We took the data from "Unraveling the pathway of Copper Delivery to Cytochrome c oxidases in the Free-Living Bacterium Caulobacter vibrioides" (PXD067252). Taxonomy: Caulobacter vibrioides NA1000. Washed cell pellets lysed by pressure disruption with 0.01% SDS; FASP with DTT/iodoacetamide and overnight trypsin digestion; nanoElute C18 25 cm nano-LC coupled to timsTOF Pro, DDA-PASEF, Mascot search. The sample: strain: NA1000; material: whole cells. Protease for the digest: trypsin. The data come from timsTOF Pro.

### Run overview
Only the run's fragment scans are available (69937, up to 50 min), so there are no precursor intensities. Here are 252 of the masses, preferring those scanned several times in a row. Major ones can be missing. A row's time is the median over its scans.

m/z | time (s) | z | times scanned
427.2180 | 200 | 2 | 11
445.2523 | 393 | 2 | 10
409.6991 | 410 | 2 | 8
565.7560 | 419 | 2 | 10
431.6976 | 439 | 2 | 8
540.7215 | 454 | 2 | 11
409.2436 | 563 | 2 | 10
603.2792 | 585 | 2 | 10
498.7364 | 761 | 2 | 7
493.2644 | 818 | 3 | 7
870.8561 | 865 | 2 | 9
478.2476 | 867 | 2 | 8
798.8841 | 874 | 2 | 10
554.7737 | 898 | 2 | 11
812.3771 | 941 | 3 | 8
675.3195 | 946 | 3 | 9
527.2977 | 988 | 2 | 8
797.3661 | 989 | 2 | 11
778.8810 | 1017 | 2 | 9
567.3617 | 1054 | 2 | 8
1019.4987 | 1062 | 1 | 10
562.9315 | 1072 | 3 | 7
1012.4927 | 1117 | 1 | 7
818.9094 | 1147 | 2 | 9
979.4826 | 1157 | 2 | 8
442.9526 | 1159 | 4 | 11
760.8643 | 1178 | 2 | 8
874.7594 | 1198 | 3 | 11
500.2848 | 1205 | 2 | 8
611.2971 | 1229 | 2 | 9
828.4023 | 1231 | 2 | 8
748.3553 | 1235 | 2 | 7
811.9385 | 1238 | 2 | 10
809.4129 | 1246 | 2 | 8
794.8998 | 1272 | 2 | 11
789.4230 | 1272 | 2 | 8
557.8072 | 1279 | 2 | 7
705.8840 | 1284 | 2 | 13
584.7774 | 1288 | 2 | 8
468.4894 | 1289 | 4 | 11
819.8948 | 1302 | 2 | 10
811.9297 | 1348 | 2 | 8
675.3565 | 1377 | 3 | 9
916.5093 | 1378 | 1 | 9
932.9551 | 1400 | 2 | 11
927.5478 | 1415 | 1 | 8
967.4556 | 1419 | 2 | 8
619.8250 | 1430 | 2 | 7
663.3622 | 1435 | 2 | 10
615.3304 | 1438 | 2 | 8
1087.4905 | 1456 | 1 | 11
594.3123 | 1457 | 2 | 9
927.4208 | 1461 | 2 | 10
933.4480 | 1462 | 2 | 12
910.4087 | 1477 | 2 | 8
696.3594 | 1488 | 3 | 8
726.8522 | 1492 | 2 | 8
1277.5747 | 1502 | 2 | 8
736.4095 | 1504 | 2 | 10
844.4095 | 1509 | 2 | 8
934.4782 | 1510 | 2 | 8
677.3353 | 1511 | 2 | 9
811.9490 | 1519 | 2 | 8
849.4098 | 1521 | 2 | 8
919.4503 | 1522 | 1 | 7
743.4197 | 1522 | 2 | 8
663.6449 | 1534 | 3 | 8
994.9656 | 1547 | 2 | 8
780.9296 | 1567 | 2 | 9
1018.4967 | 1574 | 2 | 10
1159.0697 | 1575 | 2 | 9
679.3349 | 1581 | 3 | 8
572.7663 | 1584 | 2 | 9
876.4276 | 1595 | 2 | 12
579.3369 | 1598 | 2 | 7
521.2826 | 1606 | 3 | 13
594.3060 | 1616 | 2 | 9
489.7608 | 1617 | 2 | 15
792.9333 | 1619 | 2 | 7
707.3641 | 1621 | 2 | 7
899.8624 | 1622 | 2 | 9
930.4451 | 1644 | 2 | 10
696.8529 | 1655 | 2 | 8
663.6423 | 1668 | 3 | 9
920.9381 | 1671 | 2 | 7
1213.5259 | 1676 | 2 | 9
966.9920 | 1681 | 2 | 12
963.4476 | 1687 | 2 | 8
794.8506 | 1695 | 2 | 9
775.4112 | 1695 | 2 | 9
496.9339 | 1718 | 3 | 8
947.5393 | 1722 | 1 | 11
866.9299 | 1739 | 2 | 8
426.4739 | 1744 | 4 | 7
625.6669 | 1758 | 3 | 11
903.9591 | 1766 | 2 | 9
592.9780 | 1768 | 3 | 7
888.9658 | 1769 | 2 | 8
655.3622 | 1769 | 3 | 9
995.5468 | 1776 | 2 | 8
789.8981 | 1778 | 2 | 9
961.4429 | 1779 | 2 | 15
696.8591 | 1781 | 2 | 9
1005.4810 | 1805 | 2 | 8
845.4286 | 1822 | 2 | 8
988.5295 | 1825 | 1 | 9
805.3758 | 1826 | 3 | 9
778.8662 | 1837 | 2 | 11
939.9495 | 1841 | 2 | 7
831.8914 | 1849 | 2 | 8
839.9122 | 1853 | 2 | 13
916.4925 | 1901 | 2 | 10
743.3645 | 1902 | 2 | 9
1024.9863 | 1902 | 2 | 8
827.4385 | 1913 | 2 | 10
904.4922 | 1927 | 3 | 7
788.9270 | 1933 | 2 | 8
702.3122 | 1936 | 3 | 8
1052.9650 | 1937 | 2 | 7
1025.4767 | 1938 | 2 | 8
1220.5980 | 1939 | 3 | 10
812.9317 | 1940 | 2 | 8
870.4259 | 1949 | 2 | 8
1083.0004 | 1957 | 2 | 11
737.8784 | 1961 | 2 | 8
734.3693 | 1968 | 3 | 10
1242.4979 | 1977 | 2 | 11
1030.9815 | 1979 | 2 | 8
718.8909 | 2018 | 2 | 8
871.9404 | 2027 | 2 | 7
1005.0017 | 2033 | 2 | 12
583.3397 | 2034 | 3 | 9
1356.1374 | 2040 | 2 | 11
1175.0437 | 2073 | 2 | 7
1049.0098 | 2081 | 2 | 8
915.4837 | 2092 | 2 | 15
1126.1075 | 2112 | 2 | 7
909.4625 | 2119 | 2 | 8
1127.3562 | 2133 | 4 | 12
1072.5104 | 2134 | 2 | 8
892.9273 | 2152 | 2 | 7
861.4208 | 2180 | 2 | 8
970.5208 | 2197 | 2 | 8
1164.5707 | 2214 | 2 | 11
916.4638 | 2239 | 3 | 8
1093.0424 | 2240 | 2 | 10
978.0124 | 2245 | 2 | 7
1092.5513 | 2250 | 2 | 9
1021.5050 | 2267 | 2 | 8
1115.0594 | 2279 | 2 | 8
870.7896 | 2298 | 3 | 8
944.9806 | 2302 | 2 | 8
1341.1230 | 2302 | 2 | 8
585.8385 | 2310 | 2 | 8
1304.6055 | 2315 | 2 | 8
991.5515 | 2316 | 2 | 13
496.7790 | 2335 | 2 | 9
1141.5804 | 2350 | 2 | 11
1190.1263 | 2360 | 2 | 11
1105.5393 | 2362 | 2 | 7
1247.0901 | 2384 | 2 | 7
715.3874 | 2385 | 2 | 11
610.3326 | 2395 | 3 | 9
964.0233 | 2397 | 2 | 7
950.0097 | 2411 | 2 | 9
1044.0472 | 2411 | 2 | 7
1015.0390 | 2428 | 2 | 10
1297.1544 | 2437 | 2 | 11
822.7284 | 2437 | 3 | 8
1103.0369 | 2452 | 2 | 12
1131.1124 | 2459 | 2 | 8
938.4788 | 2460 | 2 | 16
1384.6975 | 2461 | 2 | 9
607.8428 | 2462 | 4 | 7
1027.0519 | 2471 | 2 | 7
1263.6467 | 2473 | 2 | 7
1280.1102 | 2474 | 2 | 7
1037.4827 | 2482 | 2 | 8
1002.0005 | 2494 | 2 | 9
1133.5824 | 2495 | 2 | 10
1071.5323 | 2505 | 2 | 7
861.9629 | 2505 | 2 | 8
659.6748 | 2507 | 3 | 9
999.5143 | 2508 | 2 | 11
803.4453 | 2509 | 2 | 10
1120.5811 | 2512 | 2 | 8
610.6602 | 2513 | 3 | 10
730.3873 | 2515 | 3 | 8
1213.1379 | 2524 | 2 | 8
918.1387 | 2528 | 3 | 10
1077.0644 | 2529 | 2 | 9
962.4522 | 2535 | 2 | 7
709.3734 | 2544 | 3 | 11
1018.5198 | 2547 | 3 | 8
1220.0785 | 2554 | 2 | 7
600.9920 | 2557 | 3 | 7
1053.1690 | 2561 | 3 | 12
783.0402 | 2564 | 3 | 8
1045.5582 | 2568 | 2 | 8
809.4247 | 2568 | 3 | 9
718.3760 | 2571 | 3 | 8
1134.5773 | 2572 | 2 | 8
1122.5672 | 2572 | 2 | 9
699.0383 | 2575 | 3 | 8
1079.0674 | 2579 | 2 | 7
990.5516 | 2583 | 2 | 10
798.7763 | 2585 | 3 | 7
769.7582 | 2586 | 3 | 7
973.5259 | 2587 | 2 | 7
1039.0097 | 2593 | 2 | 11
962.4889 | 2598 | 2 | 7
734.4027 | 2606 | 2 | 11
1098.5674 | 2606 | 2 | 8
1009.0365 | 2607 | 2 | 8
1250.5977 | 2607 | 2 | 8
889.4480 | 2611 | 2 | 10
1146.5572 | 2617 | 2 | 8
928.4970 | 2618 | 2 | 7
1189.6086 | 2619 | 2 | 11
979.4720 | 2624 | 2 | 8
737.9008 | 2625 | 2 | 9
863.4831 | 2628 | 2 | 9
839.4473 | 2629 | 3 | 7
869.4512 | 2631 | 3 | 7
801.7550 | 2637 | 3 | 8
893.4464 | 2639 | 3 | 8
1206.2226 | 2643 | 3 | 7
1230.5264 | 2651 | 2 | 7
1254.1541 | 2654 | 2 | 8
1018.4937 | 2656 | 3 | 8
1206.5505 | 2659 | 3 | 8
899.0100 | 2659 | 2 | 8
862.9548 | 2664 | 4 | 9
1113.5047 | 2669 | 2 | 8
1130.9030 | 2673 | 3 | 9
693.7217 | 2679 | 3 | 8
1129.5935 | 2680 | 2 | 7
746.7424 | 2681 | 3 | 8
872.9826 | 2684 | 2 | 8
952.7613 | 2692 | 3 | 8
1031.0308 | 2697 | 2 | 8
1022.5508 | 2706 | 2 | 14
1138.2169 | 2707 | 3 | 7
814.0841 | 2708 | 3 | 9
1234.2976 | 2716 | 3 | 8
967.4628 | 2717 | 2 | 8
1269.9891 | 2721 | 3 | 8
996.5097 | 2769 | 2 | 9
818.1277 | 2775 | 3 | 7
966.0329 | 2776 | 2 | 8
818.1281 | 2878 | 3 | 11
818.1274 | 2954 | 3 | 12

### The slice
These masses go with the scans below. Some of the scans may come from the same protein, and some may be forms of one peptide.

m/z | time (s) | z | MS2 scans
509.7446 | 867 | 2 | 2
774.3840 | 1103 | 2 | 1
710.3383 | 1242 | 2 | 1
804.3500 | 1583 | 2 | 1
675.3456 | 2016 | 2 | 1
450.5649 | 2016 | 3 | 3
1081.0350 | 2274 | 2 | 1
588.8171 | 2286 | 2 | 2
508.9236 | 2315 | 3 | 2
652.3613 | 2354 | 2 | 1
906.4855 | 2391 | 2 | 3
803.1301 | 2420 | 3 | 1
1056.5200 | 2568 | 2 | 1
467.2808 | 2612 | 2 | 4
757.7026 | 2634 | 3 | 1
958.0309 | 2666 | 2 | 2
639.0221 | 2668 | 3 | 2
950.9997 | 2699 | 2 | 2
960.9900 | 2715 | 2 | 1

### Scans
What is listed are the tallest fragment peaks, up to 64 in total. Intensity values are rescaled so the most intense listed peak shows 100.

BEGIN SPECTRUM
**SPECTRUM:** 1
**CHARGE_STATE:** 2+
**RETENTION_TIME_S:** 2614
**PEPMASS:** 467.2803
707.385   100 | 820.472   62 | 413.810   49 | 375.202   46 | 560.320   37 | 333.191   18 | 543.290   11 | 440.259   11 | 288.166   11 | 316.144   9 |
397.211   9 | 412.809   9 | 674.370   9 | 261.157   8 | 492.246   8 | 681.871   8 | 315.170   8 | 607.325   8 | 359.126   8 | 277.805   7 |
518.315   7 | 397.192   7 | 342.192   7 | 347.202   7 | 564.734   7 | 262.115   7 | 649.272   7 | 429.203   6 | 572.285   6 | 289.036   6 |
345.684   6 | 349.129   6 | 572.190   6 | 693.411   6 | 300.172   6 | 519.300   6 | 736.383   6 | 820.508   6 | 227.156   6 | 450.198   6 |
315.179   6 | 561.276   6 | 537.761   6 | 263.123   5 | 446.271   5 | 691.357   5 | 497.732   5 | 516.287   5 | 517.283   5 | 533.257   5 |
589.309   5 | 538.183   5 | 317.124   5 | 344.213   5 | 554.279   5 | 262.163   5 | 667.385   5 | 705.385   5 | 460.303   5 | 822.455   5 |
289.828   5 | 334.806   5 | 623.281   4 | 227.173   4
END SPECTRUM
First choice: LLFNIWK - 0.99
From: M14 peptidase-family protein (CCNA_01036, A0A0H3C6B8)
Annotation: b2 = 227.173, y2-H2O = 315.179, y2 = 333.191, y5-NH3(2+) = 345.684, int LFN = 375.202, y3 = 446.271, y4-NH3 = 543.290, y4 = 560.320, int FNIW = 561.276, y5 = 707.385, y6 = 820.472

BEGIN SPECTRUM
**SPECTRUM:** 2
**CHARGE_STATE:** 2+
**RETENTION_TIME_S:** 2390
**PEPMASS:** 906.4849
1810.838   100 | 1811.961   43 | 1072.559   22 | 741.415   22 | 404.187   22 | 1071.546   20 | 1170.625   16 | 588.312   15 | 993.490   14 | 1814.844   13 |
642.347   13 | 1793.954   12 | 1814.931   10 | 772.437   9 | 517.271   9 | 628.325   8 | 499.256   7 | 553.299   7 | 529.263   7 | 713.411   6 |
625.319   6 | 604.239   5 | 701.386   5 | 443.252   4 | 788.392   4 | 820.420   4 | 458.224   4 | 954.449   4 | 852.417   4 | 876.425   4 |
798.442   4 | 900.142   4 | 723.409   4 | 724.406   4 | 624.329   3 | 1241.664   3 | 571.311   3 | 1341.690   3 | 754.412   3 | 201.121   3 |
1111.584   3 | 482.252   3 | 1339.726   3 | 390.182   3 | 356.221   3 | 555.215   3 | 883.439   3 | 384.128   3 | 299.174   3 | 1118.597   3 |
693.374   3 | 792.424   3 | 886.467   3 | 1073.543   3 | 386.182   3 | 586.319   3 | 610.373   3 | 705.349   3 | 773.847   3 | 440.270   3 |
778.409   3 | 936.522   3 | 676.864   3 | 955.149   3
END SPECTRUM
First choice: LDLTQAVGGNAALAIGDGR - 0.99
From: Flagellar hook-associated protein 1 (flaN, A0A0H3C503)
Annotation: a2 = 201.121, int QAV = 299.174, y4-H2O = 386.182, y4 = 404.187, b4 = 443.252, int DLTQ = 458.224, y5-H2O = 499.256, y5 = 517.271, b5-H2O = 553.299, b5 = 571.311, y6 = 588.312, b6-H2O = 624.329, b6-NH3 = 625.319, b6 = 642.347, y7 = 701.386, b7-H2O = 723.409, b7 = 741.415, y8-H2O = 754.412, y8 = 772.437, y17(2+) = 792.424, b8 = 798.442, y12 = 1071.546, b12 = 1111.584, y13 = 1170.625, y14 = 1241.664, p = 1811.961

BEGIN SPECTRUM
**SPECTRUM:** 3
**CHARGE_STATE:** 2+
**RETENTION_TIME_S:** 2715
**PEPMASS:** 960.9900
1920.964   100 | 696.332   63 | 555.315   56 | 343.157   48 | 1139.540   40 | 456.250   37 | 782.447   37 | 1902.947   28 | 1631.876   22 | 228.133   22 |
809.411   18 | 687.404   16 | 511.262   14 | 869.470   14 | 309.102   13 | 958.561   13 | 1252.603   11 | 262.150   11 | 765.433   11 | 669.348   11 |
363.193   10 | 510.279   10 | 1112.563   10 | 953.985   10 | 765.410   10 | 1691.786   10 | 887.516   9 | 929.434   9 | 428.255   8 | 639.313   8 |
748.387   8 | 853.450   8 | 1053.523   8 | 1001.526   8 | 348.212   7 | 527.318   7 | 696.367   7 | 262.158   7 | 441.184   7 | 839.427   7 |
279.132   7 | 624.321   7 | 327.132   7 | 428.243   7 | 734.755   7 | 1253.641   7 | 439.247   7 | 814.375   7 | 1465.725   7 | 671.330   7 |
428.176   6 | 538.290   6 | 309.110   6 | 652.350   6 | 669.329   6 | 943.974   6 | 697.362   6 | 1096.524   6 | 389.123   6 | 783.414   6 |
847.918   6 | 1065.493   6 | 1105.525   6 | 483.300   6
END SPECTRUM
First choice: NIDLVNLSDQLGEFTSR - 0.99
From: Flagellar hook-associated protein 1 (flaN, A0A0H3C503)
Annotation: b2 = 228.133, y2 = 262.150, b3 = 343.157, y3 = 363.193, b4 = 456.250, a5 = 527.318, b5-NH3 = 538.290, b5 = 555.315, y5 = 639.313, b6 = 669.348, y6 = 696.332, b7-NH3 = 765.410, b7 = 782.447, y7 = 809.411, b8 = 869.470, b10 = 1112.563, y10 = 1139.540, y11 = 1252.603, y13 = 1465.725, p = 1920.964

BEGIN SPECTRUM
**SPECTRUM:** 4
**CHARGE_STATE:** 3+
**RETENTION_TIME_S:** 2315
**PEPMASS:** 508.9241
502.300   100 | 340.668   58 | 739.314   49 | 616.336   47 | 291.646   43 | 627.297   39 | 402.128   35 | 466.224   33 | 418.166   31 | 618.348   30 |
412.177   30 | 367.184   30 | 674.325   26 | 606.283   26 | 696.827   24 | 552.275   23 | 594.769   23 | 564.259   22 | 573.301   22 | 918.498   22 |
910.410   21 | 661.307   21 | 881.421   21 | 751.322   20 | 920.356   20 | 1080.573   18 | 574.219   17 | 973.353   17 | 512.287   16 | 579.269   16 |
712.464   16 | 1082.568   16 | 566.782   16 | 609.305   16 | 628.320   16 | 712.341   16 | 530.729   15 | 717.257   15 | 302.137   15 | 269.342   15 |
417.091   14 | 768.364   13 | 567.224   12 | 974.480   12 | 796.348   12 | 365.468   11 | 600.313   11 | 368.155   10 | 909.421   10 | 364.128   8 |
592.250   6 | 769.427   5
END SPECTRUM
First choice: GFSHYFGLNDIVR - 0.90
From: Flagellar hook-associated protein 1 (flaN, A0A0H3C503)
Annotation: y4 = 502.300, b5 = 592.250, y5 = 616.336, b6 = 739.314, y7-NH3 = 769.427, b7 = 796.348, b8 = 909.421

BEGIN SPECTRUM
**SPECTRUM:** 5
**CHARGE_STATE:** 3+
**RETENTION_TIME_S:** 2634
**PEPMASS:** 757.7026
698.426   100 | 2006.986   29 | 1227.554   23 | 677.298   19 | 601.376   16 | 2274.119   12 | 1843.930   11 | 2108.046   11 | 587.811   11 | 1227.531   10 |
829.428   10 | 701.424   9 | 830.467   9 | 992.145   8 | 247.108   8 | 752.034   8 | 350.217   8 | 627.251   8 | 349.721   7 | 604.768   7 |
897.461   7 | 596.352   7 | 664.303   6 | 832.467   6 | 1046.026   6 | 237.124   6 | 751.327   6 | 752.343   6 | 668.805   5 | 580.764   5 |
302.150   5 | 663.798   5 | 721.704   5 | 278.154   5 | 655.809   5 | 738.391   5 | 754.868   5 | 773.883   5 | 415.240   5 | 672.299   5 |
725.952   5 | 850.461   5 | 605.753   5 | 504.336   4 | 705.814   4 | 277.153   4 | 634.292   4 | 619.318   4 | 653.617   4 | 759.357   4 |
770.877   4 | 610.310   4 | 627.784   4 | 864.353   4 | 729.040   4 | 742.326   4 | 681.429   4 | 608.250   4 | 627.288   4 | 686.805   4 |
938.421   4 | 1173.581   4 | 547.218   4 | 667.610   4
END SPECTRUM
First choice: YTYWLHYAEGSAMPPLLMK - 0.99
From: glutathione transferase (CCNA_02936, A0A0H3CAC6)
Annotation: a2 = 237.124, b2-H2O = 247.108, y2 = 278.154, y6(2+) = 349.721, y7(2+) = 415.240, y5 = 601.376, b11-H2O(2+) = 677.298, y6 = 698.426, p-NH3(3+) = 752.034, y15(2+) = 829.428, y18-NH3(2+) = 1046.026, b9 = 1227.554, y16 = 1843.930, y17 = 2006.986, y18 = 2108.046

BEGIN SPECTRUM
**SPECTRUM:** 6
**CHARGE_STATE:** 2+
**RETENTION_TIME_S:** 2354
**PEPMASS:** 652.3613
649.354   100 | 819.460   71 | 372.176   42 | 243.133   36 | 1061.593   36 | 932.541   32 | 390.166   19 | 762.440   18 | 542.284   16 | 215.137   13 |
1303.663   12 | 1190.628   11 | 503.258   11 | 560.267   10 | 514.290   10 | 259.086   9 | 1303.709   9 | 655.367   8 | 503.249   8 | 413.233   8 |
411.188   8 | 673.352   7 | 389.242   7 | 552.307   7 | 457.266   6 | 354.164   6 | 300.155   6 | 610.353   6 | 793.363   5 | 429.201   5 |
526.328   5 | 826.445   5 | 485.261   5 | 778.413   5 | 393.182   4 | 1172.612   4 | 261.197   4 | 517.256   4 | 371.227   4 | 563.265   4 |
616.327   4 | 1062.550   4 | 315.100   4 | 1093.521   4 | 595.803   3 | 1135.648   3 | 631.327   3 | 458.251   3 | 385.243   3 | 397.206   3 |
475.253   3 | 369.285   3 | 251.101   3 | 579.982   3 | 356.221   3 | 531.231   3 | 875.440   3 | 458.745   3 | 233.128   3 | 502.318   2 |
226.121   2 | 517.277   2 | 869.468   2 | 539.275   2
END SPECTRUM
First choice: LEELGLPYEIK - 0.99
From: glutathione transferase (CCNA_02936, A0A0H3CAC6)
Annotation: a2 = 215.137, b2 = 243.133, int ELG = 300.155, b3-H2O = 354.164, y3-H2O = 371.227, b3 = 372.176, y3 = 389.242, int PYE = 390.166, int EELG = 429.201, a4 = 457.266, b4 = 485.261, int LPYE = 503.249, a5 = 514.290, b5 = 542.284, y4 = 552.307, y5 = 649.354, b6 = 655.367, y6 = 762.440, y7 = 819.460, y8 = 932.541, y9 = 1061.593, y10-H2O = 1172.612, y10 = 1190.628, p = 1303.709

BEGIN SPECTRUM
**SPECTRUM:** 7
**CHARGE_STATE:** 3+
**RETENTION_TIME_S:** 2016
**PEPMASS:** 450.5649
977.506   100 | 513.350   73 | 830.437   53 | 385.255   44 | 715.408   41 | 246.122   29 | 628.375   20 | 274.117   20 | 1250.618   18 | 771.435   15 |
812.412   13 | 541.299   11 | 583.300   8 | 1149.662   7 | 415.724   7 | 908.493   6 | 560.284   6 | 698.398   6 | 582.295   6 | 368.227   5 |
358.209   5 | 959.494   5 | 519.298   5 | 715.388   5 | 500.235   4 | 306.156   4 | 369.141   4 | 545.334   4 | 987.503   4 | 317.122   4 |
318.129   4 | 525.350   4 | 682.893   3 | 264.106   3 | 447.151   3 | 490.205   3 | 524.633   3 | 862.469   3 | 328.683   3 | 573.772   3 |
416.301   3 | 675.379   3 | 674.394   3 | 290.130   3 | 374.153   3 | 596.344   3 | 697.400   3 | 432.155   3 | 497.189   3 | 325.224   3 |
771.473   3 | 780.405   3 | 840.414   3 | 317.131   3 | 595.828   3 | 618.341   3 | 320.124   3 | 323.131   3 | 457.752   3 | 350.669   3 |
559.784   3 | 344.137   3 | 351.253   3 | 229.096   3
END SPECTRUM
First choice: VSWFDSDKPLR - 0.99
From: M14 peptidase-family protein (CCNA_01036, A0A0H3C6B8)
Annotation: int SW-CO = 246.122, int SW = 274.117, y6(2+) = 358.209, y3-NH3 = 368.227, y3 = 385.255, y7(2+) = 415.724, y4 = 513.350, y9(2+) = 582.295, y5 = 628.375, y6-H2O = 697.400, y6 = 715.408, y7 = 830.437, y8-H2O = 959.494, y8 = 977.506, y10 = 1250.618
Apparently also in the isolation window: FGDIDVLKHPEELRK [z=4] - b3 = 320.124, y3 = 416.301, y6 = 771.435, y7 = 908.493

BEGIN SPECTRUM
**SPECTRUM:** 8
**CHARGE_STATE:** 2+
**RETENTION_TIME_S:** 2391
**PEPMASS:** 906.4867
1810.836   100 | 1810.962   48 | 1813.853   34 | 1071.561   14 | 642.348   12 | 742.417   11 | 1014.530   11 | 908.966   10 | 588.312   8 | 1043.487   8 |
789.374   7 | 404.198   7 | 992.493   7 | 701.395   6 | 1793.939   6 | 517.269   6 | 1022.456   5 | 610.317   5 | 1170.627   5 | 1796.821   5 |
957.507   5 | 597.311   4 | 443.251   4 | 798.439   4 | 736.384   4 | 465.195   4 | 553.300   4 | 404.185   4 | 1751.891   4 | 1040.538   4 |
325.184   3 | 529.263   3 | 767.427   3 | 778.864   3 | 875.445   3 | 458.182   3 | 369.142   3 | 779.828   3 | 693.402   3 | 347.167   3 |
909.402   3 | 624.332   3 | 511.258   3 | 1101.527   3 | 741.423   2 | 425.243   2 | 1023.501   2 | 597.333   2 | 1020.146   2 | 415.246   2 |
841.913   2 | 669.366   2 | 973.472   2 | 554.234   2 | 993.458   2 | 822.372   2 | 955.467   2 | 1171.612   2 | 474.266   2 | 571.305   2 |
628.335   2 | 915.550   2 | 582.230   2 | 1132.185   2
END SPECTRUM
Same precursor as scan 2 and at about the same time. Recurring here: that scan's b7, b8, y4, y5, y6, y7, y12 and y13.
First choice: LDLTQAVGGNAALAIGDGR - 0.99
From: Flagellar hook-associated protein 1 (flaN, A0A0H3C503)
Annotation: y3 = 347.167, y4 = 404.185, b4-H2O = 425.243, b4 = 443.251, y5 = 517.269, b5-H2O = 553.300, b5 = 571.305, y6 = 588.312, b6-H2O = 624.332, b6 = 642.348, y7 = 701.395, b7 = 741.423, b8 = 798.439, y10 = 957.507, y11 = 1014.530, b11-NH3 = 1023.501, b11 = 1040.538, y12 = 1071.561, y13 = 1170.627

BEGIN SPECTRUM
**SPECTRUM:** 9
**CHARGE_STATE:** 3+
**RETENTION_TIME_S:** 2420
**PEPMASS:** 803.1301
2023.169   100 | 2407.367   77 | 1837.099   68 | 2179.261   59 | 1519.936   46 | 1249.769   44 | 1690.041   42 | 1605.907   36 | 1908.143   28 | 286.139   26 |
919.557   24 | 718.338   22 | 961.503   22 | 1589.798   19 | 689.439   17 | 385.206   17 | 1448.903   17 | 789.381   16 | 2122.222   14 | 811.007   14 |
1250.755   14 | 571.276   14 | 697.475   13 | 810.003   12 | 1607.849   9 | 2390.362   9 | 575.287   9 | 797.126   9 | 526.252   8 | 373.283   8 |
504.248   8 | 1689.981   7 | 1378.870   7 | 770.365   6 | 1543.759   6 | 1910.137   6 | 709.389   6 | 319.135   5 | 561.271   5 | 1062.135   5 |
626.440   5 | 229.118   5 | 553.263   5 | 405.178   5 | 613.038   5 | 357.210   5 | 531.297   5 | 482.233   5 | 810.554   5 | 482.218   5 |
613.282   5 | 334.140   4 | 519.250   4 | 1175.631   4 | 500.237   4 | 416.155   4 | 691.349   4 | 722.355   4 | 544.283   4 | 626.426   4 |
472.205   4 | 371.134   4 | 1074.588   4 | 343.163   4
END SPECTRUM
First choice: DLGVDAFAVAAKPSGPTIALKPIR - 0.99
From: M14 peptidase-family protein (CCNA_01036, A0A0H3C6B8)
Annotation: b2 = 229.118, b3 = 286.139, int DAF = 334.140, int GVDA = 343.163, b4 = 385.206, int DAFA = 405.178, b5-H2O = 482.218, b5 = 500.237, b6-H2O = 553.263, b6 = 571.276, y5 = 626.440, y13(2+) = 689.439, b15-H2O(2+) = 691.349, y6 = 697.475, b7 = 718.338, b8 = 789.381, p-H2O(3+) = 797.126, y16(2+) = 810.003, y7 = 810.554, y12 = 1249.769, y14 = 1448.903, y15 = 1519.936, y17 = 1690.041, y18 = 1837.099, y19 = 1908.143, y20 = 2023.169, y21 = 2122.222, y22 = 2179.261, p = 2407.367

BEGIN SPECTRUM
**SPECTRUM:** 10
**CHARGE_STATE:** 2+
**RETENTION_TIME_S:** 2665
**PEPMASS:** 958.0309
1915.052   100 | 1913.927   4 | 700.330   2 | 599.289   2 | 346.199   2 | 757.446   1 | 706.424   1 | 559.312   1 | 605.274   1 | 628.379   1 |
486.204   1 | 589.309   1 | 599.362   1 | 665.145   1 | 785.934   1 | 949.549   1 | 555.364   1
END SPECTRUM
First choice: DTWTITPTKVEALIAAGK - 0.60
From: M14 peptidase-family protein (CCNA_01036, A0A0H3C6B8), if the peptide is right
Annotation: b4-H2O = 486.204, b5-H2O = 599.289, y12(2+) = 599.362, b6-H2O = 700.330, y14(2+) = 706.424, p = 1915.052

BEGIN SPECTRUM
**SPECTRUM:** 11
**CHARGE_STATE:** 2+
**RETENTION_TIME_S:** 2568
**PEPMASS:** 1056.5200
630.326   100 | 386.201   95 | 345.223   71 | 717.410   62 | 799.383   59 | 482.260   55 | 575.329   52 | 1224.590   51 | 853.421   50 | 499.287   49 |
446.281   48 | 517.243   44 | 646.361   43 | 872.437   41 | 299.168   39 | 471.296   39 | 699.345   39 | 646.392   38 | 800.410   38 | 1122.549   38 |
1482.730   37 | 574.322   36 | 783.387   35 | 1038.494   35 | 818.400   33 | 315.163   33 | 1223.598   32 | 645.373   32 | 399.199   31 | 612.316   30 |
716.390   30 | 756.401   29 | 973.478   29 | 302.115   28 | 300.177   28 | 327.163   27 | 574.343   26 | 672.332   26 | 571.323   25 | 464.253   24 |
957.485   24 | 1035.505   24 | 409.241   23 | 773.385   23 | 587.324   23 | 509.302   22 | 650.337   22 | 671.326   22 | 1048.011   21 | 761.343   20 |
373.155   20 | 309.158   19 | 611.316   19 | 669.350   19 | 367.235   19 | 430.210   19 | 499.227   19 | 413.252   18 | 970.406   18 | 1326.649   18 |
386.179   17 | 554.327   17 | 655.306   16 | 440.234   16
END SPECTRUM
First choice: SLNAIMSTATSGMMAAQTGLR - 0.99
From: Flagellar hook-associated protein 1 (flaN, A0A0H3C503)
Annotation: int LNA = 299.168, b3 = 315.163, y3 = 345.223, b4 = 386.201, int NAIM = 430.210, y4 = 446.281, a5 = 471.296, b5-NH3 = 482.260, b5 = 499.287, y5 = 574.322, b6-H2O = 612.316, b6 = 630.326, y6 = 645.373, b7-H2O = 699.345, b8-H2O = 800.410, b8 = 818.400, b10-NH3 = 973.478, y10 = 1035.505, p-NH3(2+) = 1048.011, y11 = 1122.549, y12 = 1223.598, y15 = 1482.730

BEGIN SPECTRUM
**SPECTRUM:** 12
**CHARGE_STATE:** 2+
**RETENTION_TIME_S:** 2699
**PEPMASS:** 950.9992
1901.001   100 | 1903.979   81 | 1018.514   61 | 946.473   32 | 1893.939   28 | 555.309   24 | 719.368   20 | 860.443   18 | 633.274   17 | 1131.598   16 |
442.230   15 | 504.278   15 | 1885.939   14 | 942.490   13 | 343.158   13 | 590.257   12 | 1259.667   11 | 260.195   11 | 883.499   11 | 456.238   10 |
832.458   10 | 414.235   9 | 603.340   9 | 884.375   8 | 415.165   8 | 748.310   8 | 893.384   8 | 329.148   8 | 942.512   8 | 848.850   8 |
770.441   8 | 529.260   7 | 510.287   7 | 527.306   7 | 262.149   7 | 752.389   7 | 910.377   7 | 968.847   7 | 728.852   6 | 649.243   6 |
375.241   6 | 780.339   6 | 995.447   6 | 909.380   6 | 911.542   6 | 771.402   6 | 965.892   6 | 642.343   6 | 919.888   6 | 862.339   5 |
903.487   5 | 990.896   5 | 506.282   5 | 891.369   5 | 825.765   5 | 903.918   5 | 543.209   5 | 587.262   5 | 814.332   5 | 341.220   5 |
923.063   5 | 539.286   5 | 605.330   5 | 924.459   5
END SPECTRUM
First choice: VNDLLSQIDALNTDITR - 0.99
From: Flagellar hook-associated protein 1 (flaN, A0A0H3C503)
Annotation: b3 = 329.148, int NDL = 343.158, a4 = 414.235, b4 = 442.230, y4 = 504.278, b5 = 555.309, y5 = 605.330, b6 = 642.343, y6 = 719.368, b7-H2O = 752.389, y7 = 832.458, b8 = 883.499, y8 = 903.487, p-NH3(2+) = 942.490, y9 = 1018.514, y10 = 1131.598, y11 = 1259.667, p = 1901.001

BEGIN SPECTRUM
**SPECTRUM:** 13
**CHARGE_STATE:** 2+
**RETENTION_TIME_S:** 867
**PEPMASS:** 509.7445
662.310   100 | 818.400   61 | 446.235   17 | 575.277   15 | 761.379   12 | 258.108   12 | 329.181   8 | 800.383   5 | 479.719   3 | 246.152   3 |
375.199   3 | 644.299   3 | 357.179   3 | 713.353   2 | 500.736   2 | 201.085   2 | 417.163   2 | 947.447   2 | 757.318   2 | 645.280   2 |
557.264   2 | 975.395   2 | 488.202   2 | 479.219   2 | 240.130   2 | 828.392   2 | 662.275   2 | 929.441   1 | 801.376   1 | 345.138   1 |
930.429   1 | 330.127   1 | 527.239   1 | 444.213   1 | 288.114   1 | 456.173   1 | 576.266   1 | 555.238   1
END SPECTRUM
First choice: AEGVSEAEAR - 0.99
From: M14 peptidase-family protein (CCNA_01036, A0A0H3C6B8)
Annotation: b2 = 201.085, y2 = 246.152, b3 = 258.108, a4 = 329.181, int EAE = 330.127, b4 = 357.179, y3 = 375.199, int SEAE = 417.163, b5 = 444.213, y4 = 446.235, p-H2O(2+) = 500.736, b6-H2O = 555.238, y5-H2O = 557.264, y5 = 575.277, y6-NH3 = 645.280, y6 = 662.310, y7 = 761.379, y8-H2O = 800.383, y8-NH3 = 801.376, y8 = 818.400, y9-H2O = 929.441, y9-NH3 = 930.429, y9 = 947.447

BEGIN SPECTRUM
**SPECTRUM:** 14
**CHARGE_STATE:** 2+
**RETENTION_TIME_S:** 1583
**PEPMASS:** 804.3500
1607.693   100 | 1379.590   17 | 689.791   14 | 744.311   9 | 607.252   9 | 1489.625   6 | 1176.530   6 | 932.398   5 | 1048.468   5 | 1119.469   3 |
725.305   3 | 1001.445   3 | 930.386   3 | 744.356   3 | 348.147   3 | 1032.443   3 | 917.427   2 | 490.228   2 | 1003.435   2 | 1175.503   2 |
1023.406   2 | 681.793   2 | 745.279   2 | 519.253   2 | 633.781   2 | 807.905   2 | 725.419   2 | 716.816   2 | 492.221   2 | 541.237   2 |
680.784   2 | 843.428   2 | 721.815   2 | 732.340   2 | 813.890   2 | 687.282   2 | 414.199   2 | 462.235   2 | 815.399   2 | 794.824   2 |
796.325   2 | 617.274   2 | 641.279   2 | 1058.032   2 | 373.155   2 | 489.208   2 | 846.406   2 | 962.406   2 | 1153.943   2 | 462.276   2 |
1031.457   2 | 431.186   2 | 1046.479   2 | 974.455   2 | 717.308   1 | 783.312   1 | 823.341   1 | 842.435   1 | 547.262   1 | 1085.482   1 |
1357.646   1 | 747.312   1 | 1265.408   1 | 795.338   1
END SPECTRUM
First choice: SAAPYSTWHN[Deamidated]GMER - 0.98
From: M14 peptidase-family protein (CCNA_01036, A0A0H3C6B8)
Annotation: a5 = 462.235, b5 = 490.228, y4 = 492.221, y5 = 607.252, y10(2+) = 641.279, y11-H2O(2+) = 680.784, y11(2+) = 689.791, y12(2+) = 725.305, y6 = 744.311, p-H2O(2+) = 795.338, y7 = 930.386, b9 = 1001.445, y8 = 1031.457, p = 1607.693

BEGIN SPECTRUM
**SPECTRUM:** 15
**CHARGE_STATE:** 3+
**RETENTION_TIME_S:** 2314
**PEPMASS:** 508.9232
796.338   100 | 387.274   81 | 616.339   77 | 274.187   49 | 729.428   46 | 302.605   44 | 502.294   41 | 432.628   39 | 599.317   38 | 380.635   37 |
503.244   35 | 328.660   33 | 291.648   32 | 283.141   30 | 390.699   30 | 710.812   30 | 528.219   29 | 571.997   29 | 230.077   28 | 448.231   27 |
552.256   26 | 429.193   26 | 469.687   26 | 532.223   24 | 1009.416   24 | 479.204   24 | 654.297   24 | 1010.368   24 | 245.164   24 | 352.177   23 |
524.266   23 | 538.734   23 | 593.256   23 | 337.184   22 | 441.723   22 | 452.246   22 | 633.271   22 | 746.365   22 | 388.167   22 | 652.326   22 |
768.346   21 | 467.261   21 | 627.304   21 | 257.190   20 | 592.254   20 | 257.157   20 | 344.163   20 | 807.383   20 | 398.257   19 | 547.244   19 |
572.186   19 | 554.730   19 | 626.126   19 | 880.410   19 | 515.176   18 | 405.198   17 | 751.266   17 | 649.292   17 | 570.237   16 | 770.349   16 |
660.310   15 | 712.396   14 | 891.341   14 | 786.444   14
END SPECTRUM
The same precursor as scan 4 and at about the same time. Shared peaks include scan 4's b5, b7, y4 and y5.
First choice: GFSHYFGLNDIVR - 0.99
From: Flagellar hook-associated protein 1 (flaN, A0A0H3C503)
Annotation: y2-NH3 = 257.157, y2 = 274.187, y3 = 387.274, b4 = 429.193, y8(2+) = 467.261, y4 = 502.294, p-NH3(3+) = 503.244, b5 = 592.254, y5-NH3 = 599.317, y5 = 616.339, y11-NH3(2+) = 652.326, y6-NH3 = 712.396, y6 = 729.428, a7 = 768.346, y7 = 786.444, b7 = 796.338

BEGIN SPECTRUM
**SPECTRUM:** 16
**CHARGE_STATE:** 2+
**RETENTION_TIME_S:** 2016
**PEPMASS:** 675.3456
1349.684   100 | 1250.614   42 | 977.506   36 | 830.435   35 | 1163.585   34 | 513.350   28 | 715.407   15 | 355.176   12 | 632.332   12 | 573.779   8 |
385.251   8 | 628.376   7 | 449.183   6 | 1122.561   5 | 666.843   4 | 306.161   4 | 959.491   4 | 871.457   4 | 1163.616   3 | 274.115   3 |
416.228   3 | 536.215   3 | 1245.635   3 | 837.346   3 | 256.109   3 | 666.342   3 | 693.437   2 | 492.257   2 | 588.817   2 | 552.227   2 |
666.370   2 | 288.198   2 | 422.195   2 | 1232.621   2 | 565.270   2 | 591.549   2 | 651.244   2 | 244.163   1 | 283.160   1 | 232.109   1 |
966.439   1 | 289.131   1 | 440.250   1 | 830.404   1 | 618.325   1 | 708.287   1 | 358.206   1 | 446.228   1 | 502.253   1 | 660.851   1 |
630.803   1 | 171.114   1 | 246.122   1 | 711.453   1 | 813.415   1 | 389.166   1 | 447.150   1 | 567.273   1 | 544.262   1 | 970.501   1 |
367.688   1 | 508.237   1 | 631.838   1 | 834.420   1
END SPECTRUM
The same neutral mass as scan 7, at another charge and at about the same time. Recurring here: that scan's y3, y4, y5, y6, y6(2+), y7, y8 and y10.
First choice: VSWFDSDKPLR - 0.99
From: M14 peptidase-family protein (CCNA_01036, A0A0H3C6B8)
Annotation: y2 = 288.198, b3-H2O = 355.176, y6(2+) = 358.206, y3 = 385.251, int WFD = 449.183, b4-H2O = 502.253, y4 = 513.350, int SWFD = 536.215, y9-NH3(2+) = 573.779, y5 = 628.376, p-H2O(2+) = 666.342, p-NH3(2+) = 666.843, y6 = 715.407, y7-NH3 = 813.415, y7 = 830.435, b7 = 837.346, y8-H2O = 959.491, y8 = 977.506, y9 = 1163.585, y10-H2O = 1232.621, y10 = 1250.614, p = 1349.684

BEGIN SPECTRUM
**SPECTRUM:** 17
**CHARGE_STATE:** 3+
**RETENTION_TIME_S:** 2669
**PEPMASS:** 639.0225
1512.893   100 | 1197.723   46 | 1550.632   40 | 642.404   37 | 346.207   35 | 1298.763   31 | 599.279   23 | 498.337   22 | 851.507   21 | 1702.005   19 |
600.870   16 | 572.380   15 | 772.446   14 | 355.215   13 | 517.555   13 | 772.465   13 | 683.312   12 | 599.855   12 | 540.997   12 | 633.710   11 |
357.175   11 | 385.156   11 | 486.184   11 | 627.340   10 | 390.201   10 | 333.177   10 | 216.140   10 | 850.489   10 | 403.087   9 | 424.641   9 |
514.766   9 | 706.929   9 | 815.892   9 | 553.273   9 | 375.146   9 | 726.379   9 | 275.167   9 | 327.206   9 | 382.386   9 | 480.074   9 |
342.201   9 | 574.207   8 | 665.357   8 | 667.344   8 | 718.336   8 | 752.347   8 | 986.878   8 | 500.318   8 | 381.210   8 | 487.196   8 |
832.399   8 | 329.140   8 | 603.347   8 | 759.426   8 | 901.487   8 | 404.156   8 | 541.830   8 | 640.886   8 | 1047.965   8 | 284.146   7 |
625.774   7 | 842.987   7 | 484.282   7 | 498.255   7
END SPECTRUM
First choice: DTWTITPTKVEALIAAGK - 0.90
From: M14 peptidase-family protein (CCNA_01036, A0A0H3C6B8)
Annotation: y3 = 275.167, y4 = 346.207, b3-H2O = 385.156, y10(2+) = 500.318, y11-H2O(2+) = 541.830, y6 = 572.380, b5-H2O = 599.279, y13-H2O(2+) = 640.886, b6 = 718.336, y8 = 772.465, y12 = 1197.723, y13 = 1298.763, y15 = 1512.893

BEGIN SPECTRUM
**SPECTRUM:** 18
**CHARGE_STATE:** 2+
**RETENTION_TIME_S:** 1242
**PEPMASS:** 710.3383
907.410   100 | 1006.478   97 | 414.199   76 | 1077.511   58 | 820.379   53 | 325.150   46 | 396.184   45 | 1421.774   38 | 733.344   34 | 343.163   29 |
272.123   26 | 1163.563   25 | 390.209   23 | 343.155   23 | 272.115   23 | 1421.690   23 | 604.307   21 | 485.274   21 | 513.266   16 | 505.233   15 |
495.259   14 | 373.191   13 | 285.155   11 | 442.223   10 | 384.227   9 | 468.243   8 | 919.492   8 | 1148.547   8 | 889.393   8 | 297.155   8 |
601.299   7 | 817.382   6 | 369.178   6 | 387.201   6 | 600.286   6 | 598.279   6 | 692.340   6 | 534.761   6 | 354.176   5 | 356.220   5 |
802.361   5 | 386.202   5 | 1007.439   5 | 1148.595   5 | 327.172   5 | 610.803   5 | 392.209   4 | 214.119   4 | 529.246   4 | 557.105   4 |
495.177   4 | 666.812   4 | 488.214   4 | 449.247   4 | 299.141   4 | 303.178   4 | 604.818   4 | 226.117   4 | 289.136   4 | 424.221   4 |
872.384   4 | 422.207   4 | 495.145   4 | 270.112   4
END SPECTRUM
First choice: EAAAAVSSEVDSQR - 0.99
From: Flagellar hook-associated protein 1 (flaN, A0A0H3C503)
Annotation: int AAA = 214.119, b3 = 272.123, int AAAA = 285.155, y2 = 303.178, b4-H2O = 325.150, b4 = 343.163, a5 = 386.202, y3 = 390.209, b5-H2O = 396.184, b5 = 414.199, a6 = 485.274, y4-NH3 = 488.214, b6-H2O = 495.259, y4 = 505.233, b6 = 513.266, y12-H2O(2+) = 601.299, y5 = 604.307, y6 = 733.344, y7-H2O = 802.361, y7 = 820.379, y8-H2O = 889.393, y8 = 907.410, y9 = 1006.478, y10 = 1077.511, y11 = 1148.547

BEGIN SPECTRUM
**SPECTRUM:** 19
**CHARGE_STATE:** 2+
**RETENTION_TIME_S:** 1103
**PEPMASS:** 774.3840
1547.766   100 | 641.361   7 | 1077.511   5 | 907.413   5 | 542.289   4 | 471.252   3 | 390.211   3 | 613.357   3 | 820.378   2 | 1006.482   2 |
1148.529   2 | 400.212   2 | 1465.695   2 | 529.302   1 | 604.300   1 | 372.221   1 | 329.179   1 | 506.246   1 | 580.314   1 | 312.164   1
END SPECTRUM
Against scan 18, the neutral mass is about 128.09 Da heavier. Recurring here: that scan's y3, y5, y7, y8, y9, y10 and y11. Shifted by that mass: that scan's b3 to 400.212 (b4 here), b4 to 471.252 (b5 here), b5 to 542.289 (b6 here), b6 to 641.361 (b7 here).
First choice: KEAAAAVSSEVDSQR - 0.99
From: Flagellar hook-associated protein 1 (flaN, A0A0H3C503)
Annotation: b3 = 329.179, a4 = 372.221, y3 = 390.211, b4 = 400.212, b5 = 471.252, b6 = 542.289, y5 = 604.300, b7 = 641.361, y7 = 820.378, y8 = 907.413, y9 = 1006.482, y10 = 1077.511, y11 = 1148.529, p = 1547.766

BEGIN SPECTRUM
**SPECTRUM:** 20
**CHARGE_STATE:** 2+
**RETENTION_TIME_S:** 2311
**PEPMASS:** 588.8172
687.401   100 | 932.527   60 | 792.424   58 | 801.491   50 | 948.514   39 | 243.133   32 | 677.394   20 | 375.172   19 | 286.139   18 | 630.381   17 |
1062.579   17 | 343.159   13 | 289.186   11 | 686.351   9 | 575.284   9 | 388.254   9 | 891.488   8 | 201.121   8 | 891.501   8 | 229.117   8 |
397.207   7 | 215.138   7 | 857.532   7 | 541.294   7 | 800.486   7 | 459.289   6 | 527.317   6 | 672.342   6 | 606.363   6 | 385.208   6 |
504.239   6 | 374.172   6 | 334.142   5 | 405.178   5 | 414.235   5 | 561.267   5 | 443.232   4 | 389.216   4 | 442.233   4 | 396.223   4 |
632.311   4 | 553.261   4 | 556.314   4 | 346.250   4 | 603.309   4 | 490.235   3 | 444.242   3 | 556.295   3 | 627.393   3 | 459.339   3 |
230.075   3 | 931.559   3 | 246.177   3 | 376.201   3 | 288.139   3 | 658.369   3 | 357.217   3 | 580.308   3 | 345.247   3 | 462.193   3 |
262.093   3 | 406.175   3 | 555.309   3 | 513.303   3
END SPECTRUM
Relative to scan 9, the neutral mass is about 1230.75 Da lighter. Shared peaks include scan 9's b2, b3 and b4. Moved by the same mass: that scan's y15 to 289.186 (y3 here), y17 to 459.289 (y5 here), y18 to 606.363 (y6 here), y19 to 677.394 (y7 here), y20 to 792.424 (y8 here).
First choice: DLGVDAFAVAAK - 0.99
From: M14 peptidase-family protein (CCNA_01036, A0A0H3C6B8)
Annotation: a2 = 201.121, b2 = 229.117, b3 = 286.139, y3 = 289.186, int DAF = 334.142, int GVDA = 343.159, b4 = 385.208, y4 = 388.254, int AFAV = 389.216, int DAFA = 405.178, y5 = 459.289, b6-H2O = 553.261, p-NH3(2+) = 580.308, y6 = 606.363, y7 = 677.394, y8 = 792.424, y9 = 891.488, y10 = 948.514

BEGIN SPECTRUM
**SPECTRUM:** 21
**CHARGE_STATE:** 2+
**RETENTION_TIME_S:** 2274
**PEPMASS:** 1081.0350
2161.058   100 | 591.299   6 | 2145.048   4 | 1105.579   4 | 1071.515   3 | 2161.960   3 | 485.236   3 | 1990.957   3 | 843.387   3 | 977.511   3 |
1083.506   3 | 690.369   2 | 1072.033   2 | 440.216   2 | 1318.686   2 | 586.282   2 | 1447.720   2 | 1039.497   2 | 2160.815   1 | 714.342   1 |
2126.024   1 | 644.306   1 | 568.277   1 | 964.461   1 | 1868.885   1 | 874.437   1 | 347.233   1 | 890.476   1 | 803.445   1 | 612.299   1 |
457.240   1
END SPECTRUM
First choice: VAGADATGAENVQSSLVDELSK - 0.99
From: Flagellar hook-associated protein 1 (flaN, A0A0H3C503)
Annotation: y3 = 347.233, a6 = 457.240, b6 = 485.236, b7-H2O = 568.277, b7 = 586.282, y5 = 591.299, y6 = 690.369, b9 = 714.342, y7 = 803.445, b10 = 843.387, y17(2+) = 874.437, y8 = 890.476, y9 = 977.511, p-H2O(2+) = 1072.033, y10 = 1105.579, y12 = 1318.686, y13 = 1447.720, y20 = 1990.957, p = 2161.058

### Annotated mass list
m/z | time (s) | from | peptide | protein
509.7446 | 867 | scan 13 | AEGVSEAEAR | M14 peptidase-family protein (A0A0H3C6B8)
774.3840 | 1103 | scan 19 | KEAAAAVSSEVDSQR | flaN
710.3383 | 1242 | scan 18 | EAAAAVSSEVDSQR | flaN
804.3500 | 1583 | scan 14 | SAAPYSTWHN[Deamidated]GMER | M14 peptidase-family protein (A0A0H3C6B8)
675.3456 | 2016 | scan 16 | VSWFDSDKPLR | M14 peptidase-family protein (A0A0H3C6B8)
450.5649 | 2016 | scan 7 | VSWFDSDKPLR | M14 peptidase-family protein (A0A0H3C6B8)
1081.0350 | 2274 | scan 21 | VAGADATGAENVQSSLVDELSK | flaN
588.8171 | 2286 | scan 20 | DLGVDAFAVAAK | M14 peptidase-family protein (A0A0H3C6B8)
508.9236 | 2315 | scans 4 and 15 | GFSHYFGLNDIVR | flaN
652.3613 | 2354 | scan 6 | LEELGLPYEIK | glutathione transferase (A0A0H3CAC6)
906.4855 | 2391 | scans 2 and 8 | LDLTQAVGGNAALAIGDGR | flaN
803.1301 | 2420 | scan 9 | DLGVDAFAVAAKPSGPTIALKPIR | M14 peptidase-family protein (A0A0H3C6B8)
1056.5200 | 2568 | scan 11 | SLNAIMSTATSGMMAAQTGLR | flaN
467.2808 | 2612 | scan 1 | LLFNIWK | M14 peptidase-family protein (A0A0H3C6B8)
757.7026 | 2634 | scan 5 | YTYWLHYAEGSAMPPLLMK | glutathione transferase (A0A0H3CAC6)
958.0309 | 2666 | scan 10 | DTWTITPTKVEALIAAGK (uncertain) | M14 peptidase-family protein (A0A0H3C6B8), if the peptide is right
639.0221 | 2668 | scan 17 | DTWTITPTKVEALIAAGK | M14 peptidase-family protein (A0A0H3C6B8)
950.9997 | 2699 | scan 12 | VNDLLSQIDALNTDITR | flaN
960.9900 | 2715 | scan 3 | NIDLVNLSDQLGEFTSR | flaN

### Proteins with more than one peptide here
- Scans 1, 7, 9, 13, 14, 16, 17 and 20: 7 peptides of M14 peptidase-family protein (CCNA_01036, A0A0H3C6B8). These scans cover residues 137-146, 325-338, 411-417, 429-446, 667-690 and 880-890 of its 949 residues. Scan 10 may belong here too.
- Scans 2, 3, 4, 8, 11, 12, 15, 18, 19 and 21: 8 peptides of Flagellar hook-associated protein 1 (flaN, A0A0H3C503). These scans cover residues 2-22, 168-184, 187-208, 281-297, 424-436, 577-595 and 645-659 of its 703 residues.
- Scans 5 and 6: 2 peptides of glutathione transferase (CCNA_02936, A0A0H3CAC6). These scans cover residues 19-29 and 94-112 of its 220 residues.